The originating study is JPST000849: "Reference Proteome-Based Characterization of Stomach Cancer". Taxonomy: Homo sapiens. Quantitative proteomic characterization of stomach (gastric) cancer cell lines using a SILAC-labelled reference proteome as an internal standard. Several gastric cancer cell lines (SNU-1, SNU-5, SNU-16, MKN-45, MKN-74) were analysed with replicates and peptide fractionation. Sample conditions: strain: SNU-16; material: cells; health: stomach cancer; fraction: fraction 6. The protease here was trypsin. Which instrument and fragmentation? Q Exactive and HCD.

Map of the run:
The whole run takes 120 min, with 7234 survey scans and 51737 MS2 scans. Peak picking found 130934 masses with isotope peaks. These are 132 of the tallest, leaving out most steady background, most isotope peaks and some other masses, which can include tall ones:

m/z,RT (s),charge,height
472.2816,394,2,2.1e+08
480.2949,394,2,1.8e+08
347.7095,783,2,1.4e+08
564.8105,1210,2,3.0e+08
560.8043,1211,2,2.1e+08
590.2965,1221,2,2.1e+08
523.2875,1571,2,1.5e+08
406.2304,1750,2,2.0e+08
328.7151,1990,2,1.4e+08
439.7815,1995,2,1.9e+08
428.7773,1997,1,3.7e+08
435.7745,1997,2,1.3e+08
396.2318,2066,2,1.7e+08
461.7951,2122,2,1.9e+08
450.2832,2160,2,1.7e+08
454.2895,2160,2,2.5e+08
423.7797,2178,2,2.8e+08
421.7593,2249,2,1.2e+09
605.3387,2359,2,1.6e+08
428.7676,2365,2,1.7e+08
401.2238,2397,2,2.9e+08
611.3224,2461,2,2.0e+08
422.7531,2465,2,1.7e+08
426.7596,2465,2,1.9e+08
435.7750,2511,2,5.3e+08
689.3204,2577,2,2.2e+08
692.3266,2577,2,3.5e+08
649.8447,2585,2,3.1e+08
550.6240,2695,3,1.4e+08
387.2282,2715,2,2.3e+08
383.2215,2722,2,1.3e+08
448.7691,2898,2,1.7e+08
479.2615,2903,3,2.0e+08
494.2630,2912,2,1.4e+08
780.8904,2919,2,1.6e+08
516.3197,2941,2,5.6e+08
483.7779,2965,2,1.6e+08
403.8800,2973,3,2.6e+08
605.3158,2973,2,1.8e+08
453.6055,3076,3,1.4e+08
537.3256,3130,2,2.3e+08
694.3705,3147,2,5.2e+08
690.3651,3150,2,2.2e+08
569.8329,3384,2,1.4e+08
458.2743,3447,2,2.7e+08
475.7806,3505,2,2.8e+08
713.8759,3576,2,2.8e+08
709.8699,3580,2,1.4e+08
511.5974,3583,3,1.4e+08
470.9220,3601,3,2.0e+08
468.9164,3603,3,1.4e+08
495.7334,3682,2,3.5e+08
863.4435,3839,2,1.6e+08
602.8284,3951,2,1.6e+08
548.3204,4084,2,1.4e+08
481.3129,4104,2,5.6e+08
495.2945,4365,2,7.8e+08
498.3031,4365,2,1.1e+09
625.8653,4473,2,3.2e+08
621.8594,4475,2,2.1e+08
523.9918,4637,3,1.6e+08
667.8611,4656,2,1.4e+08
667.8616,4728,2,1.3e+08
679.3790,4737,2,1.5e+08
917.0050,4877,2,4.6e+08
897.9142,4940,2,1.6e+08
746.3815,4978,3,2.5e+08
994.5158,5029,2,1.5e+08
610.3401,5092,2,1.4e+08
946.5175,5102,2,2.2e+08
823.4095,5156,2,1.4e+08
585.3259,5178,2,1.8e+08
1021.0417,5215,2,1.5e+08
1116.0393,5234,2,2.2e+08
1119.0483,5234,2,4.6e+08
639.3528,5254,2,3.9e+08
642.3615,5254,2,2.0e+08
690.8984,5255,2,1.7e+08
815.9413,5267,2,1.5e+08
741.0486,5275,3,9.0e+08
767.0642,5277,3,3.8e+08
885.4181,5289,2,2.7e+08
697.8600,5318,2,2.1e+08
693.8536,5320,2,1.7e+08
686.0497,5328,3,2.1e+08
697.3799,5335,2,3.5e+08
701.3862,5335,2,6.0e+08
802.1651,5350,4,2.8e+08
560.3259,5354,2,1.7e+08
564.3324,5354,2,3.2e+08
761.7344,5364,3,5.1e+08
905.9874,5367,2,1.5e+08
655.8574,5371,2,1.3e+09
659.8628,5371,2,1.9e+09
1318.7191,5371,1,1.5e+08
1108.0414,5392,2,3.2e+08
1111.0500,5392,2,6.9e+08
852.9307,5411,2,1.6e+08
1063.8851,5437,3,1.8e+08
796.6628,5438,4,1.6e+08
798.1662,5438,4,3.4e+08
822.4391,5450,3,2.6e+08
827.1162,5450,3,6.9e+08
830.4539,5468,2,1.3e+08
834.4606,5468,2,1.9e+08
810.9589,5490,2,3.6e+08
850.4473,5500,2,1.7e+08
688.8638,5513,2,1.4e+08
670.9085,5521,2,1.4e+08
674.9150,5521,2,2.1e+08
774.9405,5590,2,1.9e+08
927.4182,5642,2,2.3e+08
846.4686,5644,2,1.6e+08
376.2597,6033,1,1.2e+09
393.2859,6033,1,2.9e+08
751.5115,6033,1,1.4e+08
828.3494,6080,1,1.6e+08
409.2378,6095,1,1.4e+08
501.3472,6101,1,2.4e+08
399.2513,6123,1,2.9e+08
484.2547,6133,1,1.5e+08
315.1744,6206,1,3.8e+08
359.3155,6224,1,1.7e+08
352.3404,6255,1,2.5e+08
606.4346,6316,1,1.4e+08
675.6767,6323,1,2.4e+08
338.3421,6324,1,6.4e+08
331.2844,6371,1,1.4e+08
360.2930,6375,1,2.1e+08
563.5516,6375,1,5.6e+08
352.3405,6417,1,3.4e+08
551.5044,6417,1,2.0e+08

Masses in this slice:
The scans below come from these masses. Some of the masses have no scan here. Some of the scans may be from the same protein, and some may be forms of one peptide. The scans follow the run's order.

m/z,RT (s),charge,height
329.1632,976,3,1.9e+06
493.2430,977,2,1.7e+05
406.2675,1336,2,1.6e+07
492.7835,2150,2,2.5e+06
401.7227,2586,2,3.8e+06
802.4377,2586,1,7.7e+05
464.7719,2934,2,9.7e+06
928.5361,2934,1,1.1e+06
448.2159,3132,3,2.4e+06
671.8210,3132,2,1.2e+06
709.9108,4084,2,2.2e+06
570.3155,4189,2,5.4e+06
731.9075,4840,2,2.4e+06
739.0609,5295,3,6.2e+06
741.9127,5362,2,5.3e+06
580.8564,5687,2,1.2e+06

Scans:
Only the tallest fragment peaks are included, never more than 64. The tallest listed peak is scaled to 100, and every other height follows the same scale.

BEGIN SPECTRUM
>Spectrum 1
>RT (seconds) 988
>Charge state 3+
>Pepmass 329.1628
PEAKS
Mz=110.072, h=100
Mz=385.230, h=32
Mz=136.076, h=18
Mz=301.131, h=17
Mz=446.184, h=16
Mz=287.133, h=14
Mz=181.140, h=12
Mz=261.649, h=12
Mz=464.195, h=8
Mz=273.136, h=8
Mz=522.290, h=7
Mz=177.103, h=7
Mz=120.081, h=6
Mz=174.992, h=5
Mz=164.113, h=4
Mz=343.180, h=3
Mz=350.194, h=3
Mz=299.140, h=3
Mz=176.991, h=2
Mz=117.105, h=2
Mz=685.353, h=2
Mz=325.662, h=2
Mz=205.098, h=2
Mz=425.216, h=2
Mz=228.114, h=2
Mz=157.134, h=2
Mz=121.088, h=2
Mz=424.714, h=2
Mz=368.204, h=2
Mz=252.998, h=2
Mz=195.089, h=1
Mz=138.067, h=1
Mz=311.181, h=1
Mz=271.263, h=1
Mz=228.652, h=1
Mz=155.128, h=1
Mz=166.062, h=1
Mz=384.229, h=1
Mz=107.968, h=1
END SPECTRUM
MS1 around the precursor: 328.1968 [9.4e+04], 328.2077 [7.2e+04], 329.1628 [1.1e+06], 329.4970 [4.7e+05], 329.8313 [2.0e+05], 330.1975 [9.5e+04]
Candidate sequences:
* HYYHGFR[+6.0201] 99%
What each peak is:
immonium H: 110.072
immonium F: 120.081
immonium Y: 136.076
y1-NH3: 164.113
GF-CO internal: 177.103
y1: 181.140
HG internal: 195.089
GF internal: 205.098
y4²⁺: 261.649
a2: 273.136
b2: 301.131
y2-NH3: 311.181
y5²⁺: 343.180
y3-NH3: 368.204
y3: 385.230
y6²⁺: 424.714
y6²⁺+i: 425.216
b3-H2O: 446.184
b3: 464.195
y4: 522.290
y5: 685.353

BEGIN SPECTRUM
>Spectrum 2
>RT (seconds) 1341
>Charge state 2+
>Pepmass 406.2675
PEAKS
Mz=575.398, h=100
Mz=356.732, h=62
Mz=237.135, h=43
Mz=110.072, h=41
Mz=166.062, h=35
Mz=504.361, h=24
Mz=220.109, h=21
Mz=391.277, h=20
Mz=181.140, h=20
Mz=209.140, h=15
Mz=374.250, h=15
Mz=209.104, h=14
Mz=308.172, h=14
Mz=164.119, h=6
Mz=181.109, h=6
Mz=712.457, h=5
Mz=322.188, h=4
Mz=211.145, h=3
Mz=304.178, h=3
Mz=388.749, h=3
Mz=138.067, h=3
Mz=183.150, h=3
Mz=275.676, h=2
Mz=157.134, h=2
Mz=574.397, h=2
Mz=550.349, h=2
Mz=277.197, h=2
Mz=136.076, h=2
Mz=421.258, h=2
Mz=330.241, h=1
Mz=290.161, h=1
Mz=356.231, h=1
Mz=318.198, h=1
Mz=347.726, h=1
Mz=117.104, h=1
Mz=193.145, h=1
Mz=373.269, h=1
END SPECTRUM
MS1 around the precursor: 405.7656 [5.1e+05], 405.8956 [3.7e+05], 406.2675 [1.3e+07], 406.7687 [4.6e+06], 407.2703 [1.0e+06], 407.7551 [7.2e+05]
Candidate sequences:
* VHAIPLR[+6.0201] 99%
What each peak is:
immonium H: 110.072
HA-CO internal: 181.109
y1: 181.140
IP-CO internal: 183.150
HA internal: 209.104
a2: 209.140
IP internal: 211.145
b2: 237.135
y2-NH3: 277.197
b3-H2O: 290.161
b3: 308.172
HAI internal: 322.188
y6²⁺: 356.732
y3-H2O: 373.269
y3-NH3: 374.250
y3: 391.277
b4: 421.258
y4: 504.361
y5: 575.398
y6: 712.457

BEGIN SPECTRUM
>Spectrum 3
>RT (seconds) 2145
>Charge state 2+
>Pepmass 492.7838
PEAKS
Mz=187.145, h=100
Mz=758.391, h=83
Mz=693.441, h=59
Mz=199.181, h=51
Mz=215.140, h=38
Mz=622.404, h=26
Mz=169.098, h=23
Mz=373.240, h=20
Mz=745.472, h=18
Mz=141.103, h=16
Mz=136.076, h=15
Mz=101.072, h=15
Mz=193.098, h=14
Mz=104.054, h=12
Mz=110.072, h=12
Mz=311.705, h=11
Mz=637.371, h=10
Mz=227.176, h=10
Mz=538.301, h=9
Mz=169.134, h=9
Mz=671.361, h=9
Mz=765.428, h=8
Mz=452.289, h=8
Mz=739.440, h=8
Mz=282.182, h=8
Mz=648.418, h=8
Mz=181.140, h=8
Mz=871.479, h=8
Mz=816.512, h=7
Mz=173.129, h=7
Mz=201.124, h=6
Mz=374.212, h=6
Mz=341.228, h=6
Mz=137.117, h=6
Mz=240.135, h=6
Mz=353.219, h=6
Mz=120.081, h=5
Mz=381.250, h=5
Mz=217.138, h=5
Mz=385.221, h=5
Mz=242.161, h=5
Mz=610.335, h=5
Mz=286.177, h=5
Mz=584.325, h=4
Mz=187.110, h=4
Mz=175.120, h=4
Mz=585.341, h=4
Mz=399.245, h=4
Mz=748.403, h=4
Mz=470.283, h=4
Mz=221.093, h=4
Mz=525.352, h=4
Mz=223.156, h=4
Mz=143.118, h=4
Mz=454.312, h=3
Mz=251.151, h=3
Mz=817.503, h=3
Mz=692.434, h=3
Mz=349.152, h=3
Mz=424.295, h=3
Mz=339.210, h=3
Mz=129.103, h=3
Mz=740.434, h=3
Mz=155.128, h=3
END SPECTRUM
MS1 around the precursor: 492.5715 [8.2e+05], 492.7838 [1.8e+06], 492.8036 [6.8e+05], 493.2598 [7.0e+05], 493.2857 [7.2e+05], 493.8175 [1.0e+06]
Candidate sequences:
* LISSNAAFR[+6.0201] 99%
What each peak is:
immonium F: 120.081
y1: 181.140
a2: 199.181
b2: 227.176
y3: 399.245
y4: 470.283
y5: 584.325
y6: 671.361
y7: 758.391
y8: 871.479

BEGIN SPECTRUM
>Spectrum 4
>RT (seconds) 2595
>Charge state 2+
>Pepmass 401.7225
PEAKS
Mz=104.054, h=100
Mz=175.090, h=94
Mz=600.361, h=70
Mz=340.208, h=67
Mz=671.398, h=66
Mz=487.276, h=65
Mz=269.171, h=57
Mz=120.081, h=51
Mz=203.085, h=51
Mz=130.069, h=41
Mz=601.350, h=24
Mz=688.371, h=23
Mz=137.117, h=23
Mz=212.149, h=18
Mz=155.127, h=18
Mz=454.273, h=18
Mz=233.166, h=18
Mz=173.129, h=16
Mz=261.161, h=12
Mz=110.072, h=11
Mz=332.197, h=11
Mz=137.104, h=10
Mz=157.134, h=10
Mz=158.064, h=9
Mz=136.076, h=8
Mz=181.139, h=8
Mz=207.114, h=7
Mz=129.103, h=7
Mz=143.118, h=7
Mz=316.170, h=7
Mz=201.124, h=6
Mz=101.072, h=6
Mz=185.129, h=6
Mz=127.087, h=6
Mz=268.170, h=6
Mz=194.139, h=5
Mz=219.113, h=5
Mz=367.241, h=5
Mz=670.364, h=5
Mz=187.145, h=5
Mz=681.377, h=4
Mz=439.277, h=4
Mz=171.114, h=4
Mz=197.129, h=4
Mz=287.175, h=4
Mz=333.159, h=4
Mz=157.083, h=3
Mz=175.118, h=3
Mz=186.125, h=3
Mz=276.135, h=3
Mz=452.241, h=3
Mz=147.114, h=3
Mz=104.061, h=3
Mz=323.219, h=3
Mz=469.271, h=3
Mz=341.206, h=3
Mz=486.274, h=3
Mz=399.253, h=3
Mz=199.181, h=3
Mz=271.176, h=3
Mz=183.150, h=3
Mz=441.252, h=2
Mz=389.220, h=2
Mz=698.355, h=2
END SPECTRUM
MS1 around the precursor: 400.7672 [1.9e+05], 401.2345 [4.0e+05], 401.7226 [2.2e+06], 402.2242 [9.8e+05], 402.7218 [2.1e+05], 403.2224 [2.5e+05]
Candidate sequences:
* MALFAGGK[+8.0142] 99%
What each peak is:
immonium M: 104.054
immonium F: 120.081
y1-H2O: 137.117
y1: 155.127
AL-CO internal: 157.134
a2: 175.090
AL internal: 185.129
y2-H2O: 194.139
b2: 203.085
y2: 212.149
FA internal: 219.113
LF-CO internal: 233.166
LF internal: 261.161
y3: 269.171
FAG internal: 276.135
b3: 316.170
ALF internal: 332.197
FAGG internal: 333.159
y4: 340.208
LFAG internal: 389.220
y5: 487.276
y6: 600.361
y7: 671.398

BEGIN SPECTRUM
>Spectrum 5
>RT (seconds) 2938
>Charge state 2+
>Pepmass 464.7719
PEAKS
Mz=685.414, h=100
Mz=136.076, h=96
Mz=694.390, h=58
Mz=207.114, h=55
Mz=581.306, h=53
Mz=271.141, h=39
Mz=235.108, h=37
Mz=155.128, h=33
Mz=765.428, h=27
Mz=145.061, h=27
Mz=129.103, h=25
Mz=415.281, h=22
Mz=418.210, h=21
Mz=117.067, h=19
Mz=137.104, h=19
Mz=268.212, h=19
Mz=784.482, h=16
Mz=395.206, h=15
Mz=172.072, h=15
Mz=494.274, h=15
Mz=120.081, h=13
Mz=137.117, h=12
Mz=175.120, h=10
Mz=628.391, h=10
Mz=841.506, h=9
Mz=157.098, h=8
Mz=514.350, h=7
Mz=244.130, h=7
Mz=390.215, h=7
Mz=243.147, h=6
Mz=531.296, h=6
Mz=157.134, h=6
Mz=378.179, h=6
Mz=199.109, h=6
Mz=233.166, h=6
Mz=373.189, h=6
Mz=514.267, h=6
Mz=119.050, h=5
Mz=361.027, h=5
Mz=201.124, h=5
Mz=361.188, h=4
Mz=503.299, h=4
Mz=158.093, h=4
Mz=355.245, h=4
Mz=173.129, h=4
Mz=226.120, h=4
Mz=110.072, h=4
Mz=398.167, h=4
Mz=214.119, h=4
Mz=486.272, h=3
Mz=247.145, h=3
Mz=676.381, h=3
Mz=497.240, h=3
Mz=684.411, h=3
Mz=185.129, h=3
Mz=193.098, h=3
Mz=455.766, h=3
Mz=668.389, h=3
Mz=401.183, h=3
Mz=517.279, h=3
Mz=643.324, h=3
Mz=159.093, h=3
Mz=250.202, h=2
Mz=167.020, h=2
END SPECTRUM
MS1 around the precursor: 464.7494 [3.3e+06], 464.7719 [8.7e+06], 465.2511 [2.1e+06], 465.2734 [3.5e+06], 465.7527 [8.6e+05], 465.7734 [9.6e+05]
Candidate sequences:
* SGVGNVFIK[+8.0142] 99%
What each peak is:
a2: 117.067
immonium F: 120.081
y1-H2O: 137.117
b2: 145.061
y1: 155.128
GVG internal: 214.119
b3-H2O: 226.120
b3: 244.130
y2-H2O: 250.202
y2: 268.212
VGN internal: 271.141
NVF internal: 361.188
b5-NH3: 398.167
y3: 415.281
GNVF internal: 418.210
prec-H2O²⁺: 455.766
a6: 486.272
b6-NH3: 497.240
b6: 514.267
y4: 514.350
y5: 628.391
b7-H2O: 643.324
y6-NH3: 668.389
y6: 685.414
y7: 784.482
y8: 841.506

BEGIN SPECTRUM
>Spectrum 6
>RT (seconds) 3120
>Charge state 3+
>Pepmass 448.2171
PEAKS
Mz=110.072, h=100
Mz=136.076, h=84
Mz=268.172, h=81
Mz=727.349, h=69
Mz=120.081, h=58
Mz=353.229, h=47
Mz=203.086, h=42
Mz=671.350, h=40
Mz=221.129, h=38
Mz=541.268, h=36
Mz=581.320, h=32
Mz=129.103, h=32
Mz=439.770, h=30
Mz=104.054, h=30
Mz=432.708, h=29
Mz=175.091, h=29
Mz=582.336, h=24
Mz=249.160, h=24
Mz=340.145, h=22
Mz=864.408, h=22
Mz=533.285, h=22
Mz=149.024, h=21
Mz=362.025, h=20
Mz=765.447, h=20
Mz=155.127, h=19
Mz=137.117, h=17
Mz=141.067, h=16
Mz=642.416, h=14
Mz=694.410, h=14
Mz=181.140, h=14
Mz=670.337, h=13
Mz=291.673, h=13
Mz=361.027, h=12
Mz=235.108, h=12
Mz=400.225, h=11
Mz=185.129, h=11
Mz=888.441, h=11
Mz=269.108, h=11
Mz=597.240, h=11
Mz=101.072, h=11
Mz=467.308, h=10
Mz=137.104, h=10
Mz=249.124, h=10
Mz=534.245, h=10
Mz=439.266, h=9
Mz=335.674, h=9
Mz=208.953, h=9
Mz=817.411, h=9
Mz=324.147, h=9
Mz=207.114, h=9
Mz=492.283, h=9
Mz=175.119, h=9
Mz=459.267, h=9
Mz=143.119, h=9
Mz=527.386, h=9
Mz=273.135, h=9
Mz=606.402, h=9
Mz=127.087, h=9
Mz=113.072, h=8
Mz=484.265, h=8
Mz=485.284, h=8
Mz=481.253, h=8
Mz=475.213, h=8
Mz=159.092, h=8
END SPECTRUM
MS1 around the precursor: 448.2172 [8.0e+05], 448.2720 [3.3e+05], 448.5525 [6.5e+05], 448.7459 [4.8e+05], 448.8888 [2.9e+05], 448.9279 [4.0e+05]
Candidate sequences:
* IYAMHWGTDSR[+6.0201] 99%
What each peak is:
immonium M: 104.054
immonium H: 110.072
immonium Y: 136.076
immonium W: 159.092
y1: 181.140
a2: 249.160
y2: 268.172
AMH internal: 340.145
y7²⁺: 432.708
y5: 541.268
y6: 727.349
y7: 864.408

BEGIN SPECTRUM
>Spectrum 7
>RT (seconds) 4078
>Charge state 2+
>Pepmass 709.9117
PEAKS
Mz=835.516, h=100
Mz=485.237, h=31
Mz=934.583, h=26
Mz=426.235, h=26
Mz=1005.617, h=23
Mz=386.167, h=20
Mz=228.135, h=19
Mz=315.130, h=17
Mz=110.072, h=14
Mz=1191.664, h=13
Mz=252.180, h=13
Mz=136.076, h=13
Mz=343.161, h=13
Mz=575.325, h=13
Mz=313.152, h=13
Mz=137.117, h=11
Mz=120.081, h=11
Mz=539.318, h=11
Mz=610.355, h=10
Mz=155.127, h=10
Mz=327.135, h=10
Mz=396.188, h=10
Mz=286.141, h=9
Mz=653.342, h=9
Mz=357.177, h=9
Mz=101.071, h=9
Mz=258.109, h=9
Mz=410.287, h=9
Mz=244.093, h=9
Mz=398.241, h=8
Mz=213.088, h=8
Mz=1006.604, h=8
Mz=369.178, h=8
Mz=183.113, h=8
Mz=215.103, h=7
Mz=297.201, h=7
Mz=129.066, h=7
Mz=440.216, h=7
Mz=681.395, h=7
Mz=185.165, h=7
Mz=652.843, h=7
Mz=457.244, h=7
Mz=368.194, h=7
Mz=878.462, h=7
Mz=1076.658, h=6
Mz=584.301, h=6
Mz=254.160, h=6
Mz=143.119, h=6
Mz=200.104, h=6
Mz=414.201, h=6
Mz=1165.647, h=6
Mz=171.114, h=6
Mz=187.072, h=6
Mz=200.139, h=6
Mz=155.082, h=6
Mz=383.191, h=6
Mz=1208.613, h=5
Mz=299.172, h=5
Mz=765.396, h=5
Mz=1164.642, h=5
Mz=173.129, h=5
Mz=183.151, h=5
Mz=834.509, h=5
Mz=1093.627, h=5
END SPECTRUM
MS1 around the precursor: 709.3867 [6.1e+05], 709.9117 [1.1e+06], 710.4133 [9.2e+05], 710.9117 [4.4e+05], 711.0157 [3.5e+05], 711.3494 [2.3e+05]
Candidate sequences:
* GAVDAAVPTNIIAAK[+8.0142] 99%
What each peak is:
a2: 101.071
b2: 129.066
y1-H2O: 137.117
AV-CO internal: 143.119
y1: 155.127
AV internal: 171.114
DA internal: 187.072
a3: 200.139
VD internal: 215.103
b3: 228.135
DAA internal: 258.109
AVD internal: 286.141
y3: 297.201
PTN internal: 313.152
b4: 343.161
AVDA internal: 357.177
b5-H2O: 396.188
y4: 410.287
b5: 414.201
PTNI internal: 426.235
a6: 457.244
b6: 485.237
PTNII internal: 539.318
b7: 584.301
PTNIIA internal: 610.355
y14²⁺: 681.395
y8: 835.516
y9: 934.583
y10: 1005.617
y11: 1076.658

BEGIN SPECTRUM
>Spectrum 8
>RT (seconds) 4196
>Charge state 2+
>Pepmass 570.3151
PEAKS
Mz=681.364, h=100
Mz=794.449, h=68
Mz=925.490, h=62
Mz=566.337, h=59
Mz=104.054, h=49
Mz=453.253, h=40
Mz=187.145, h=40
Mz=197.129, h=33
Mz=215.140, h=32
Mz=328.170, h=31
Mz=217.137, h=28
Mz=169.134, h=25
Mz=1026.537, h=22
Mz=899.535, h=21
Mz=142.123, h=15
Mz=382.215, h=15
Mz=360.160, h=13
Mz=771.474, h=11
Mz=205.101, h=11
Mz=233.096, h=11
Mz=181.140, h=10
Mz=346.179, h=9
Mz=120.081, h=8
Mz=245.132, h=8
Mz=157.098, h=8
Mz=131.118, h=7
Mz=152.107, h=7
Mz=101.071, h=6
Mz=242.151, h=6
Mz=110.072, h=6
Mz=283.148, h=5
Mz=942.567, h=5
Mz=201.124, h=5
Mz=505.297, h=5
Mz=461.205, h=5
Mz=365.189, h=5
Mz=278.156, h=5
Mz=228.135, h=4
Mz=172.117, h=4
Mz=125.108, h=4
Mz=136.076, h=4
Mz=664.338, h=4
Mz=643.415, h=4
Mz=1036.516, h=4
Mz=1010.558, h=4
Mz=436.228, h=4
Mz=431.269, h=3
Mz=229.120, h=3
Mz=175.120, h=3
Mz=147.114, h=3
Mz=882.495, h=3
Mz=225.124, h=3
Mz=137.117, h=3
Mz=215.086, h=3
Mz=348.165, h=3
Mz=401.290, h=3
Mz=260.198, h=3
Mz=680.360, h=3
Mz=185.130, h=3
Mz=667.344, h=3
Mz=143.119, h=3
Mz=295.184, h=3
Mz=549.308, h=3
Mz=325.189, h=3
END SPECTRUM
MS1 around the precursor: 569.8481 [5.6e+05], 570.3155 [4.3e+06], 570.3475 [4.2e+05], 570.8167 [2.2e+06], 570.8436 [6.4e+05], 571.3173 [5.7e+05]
Candidate sequences:
* LTMLDIASNR[+6.0201] 99%
What each peak is:
immonium M: 104.054
y1: 181.140
IA internal: 185.130
a2: 187.145
b2-H2O: 197.129
LD-CO internal: 201.124
TM-CO internal: 205.101
TM-H2O internal: 215.086
b2: 215.140
ML-CO internal: 217.137
LD internal: 229.120
TM internal: 233.096
ML internal: 245.132
y2-NH3: 278.156
y2: 295.184
b3-H2O: 328.170
b3: 346.179
MLD internal: 360.160
y3-NH3: 365.189
y3: 382.215
y4-NH3: 436.228
y4: 453.253
TMLD internal: 461.205
y5-NH3: 549.308
y5: 566.337
y6-NH3: 664.338
y6: 681.364
y7: 794.449
y8: 925.490
y9: 1026.537

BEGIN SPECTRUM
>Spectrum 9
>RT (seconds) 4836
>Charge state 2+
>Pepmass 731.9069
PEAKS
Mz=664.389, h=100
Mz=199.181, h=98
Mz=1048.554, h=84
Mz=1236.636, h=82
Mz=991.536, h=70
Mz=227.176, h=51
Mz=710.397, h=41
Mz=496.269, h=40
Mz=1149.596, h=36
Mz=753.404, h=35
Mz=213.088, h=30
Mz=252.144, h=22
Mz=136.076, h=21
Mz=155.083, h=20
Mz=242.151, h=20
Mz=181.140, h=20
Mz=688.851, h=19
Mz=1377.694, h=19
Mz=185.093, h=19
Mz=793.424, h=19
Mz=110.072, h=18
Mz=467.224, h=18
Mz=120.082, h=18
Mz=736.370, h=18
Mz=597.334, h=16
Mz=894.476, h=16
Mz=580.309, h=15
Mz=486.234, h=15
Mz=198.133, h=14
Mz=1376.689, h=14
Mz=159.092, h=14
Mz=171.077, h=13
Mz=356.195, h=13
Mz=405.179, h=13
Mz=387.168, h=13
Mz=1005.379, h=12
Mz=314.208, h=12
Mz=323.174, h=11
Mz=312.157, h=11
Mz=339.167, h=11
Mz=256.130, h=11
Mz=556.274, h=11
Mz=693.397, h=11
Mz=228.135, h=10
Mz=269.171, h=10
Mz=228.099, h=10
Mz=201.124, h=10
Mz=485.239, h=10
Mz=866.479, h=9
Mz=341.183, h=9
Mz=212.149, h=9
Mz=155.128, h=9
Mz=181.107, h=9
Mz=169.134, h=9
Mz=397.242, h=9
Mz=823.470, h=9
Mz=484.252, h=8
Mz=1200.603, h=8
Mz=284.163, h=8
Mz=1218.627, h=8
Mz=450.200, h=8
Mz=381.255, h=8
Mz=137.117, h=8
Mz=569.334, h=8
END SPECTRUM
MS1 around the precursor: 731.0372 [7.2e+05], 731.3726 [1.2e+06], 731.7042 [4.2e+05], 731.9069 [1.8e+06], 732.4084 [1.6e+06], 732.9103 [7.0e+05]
Candidate sequences:
* LLSTGPTEPWSIR[+6.0201] 99%
What each peak is:
GP internal: 155.083
immonium W: 159.092
y1: 181.140
a2: 199.181
LS internal: 201.124
b2: 227.176
TGP internal: 256.130
b3: 314.208
y3: 381.255
b4-H2O: 397.242
y8²⁺: 496.269
b6: 569.334
y5: 664.389
y6: 793.424
y7: 894.476
y8: 991.536
y9: 1048.554
y10: 1149.596
y11-H2O: 1218.627
y11: 1236.636

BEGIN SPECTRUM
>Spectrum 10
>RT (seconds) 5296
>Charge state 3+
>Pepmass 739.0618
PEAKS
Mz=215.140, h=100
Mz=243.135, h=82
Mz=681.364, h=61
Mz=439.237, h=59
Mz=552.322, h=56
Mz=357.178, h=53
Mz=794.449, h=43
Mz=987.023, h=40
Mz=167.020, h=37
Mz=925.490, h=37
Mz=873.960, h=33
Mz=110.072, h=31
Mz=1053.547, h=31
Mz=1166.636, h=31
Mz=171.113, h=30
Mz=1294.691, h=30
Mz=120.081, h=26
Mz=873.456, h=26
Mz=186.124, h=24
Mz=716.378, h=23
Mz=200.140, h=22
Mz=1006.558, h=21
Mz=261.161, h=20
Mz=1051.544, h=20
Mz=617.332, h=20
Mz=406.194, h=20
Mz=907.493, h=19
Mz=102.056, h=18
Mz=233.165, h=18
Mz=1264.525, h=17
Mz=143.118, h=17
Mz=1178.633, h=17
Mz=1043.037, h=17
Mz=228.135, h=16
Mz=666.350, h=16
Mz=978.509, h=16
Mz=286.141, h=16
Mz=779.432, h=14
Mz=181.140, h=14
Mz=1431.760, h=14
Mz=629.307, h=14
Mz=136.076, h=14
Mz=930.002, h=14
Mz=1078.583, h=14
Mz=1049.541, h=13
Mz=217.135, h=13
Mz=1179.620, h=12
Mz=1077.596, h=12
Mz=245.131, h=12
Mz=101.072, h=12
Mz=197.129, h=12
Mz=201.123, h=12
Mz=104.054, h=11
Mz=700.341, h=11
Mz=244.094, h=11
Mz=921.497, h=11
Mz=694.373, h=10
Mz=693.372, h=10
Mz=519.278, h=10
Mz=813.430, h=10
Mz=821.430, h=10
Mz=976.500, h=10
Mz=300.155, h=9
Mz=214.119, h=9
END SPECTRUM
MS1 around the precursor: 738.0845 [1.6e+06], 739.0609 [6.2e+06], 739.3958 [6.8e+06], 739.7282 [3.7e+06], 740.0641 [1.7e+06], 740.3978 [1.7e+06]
Candidate sequences:
* IENLSNLHQLQMLELGSNR[+6.0201] 99%
What each peak is:
immonium Q: 101.072
immonium E: 102.056
immonium M: 104.054
immonium H: 110.072
LG-CO internal: 143.118
LG internal: 171.113
y1: 181.140
NL-CO internal: 200.140
LS internal: 201.123
a2: 215.140
NL internal: 228.135
b2: 243.135
EN internal: 244.094
ML internal: 245.131
ELG internal: 300.155
b3: 357.178
y4: 439.237
y5: 552.322
y6: 681.364
y12²⁺: 716.378
y7: 794.449
y14-NH3²⁺: 821.430
y15²⁺: 873.456
y15²⁺+i: 873.960
y8: 925.490
y16²⁺: 930.002
y17-NH3²⁺: 978.509
y17²⁺: 987.023
y18-NH3²⁺: 1043.037
b9: 1049.541
y18²⁺: 1051.544
y9: 1053.547
y10: 1166.636
y11: 1294.691
y12: 1431.760

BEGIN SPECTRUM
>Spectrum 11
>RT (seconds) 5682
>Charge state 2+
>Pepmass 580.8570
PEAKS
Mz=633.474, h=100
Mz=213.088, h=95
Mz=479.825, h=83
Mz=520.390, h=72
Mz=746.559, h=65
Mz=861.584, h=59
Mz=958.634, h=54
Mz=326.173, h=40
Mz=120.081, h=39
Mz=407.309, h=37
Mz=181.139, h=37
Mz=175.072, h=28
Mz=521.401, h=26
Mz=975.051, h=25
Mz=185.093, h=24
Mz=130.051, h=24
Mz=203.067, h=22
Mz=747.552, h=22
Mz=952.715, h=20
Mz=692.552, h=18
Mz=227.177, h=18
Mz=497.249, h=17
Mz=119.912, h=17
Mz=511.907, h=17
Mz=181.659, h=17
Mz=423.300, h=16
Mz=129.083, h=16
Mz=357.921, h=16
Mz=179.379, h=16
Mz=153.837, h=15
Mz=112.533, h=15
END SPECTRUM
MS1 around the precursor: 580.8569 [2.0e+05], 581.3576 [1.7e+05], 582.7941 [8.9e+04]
Candidate sequences:
* DSPDLLLLLR[+6.0201] 99%
What each peak is:
a2: 175.072
y1: 181.139
SP internal: 185.093
b2: 203.067
PD internal: 213.088
LL internal: 227.177
PDL internal: 326.173
y3: 407.309
y8²⁺: 479.825
y4: 520.390
y5: 633.474
y6: 746.559
y7: 861.584
y8: 958.634

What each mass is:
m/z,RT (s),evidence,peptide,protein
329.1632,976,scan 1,HYYHGFR[+6.0201],LETM1
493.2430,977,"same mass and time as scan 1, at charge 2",HYYHGFR[+6.0201],LETM1
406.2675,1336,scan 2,VHAIPLR[+6.0201],GNB2 (or a close relative)
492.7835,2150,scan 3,LISSNAAFR[+6.0201],ARHGEF16
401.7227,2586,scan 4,MALFAGGK[+8.0142],TMED4
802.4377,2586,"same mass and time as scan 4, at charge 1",MALFAGGK[+8.0142],TMED4
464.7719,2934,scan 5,SGVGNVFIK[+8.0142],PABPC4 (or a close relative)
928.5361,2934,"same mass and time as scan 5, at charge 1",SGVGNVFIK[+8.0142],PABPC4 (or a close relative)
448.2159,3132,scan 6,IYAMHWGTDSR[+6.0201],GNB2 (or a close relative)
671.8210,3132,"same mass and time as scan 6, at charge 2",IYAMHWGTDSR[+6.0201],GNB2 (or a close relative)
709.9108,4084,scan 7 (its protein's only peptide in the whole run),GAVDAAVPTNIIAAK[+8.0142],ATP6V1H (rests on one peptide)
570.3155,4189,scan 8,LTMLDIASNR[+6.0201],PPP1R7
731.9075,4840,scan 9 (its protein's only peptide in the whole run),LLSTGPTEPWSIR[+6.0201],BRD8 (rests on one peptide)
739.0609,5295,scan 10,IENLSNLHQLQMLELGSNR[+6.0201],PPP1R7
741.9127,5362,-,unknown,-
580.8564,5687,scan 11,DSPDLLLLLR[+6.0201],NELFB

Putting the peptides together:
- Scans 2 and 6: 2 peptides of Guanine nucleotide-binding protein G(I)/G(S)/G(T) subunit beta-2 (GNB2, P62879). These scans cover residues 58-68 and 90-96 of its 340 residues. Each could also come from a close relative.
- Scans 8 and 10: 2 peptides of Protein phosphatase 1 regulatory subunit 7 (PPP1R7, Q15435). These scans cover residues 179-197 and 276-285 of its 360 residues.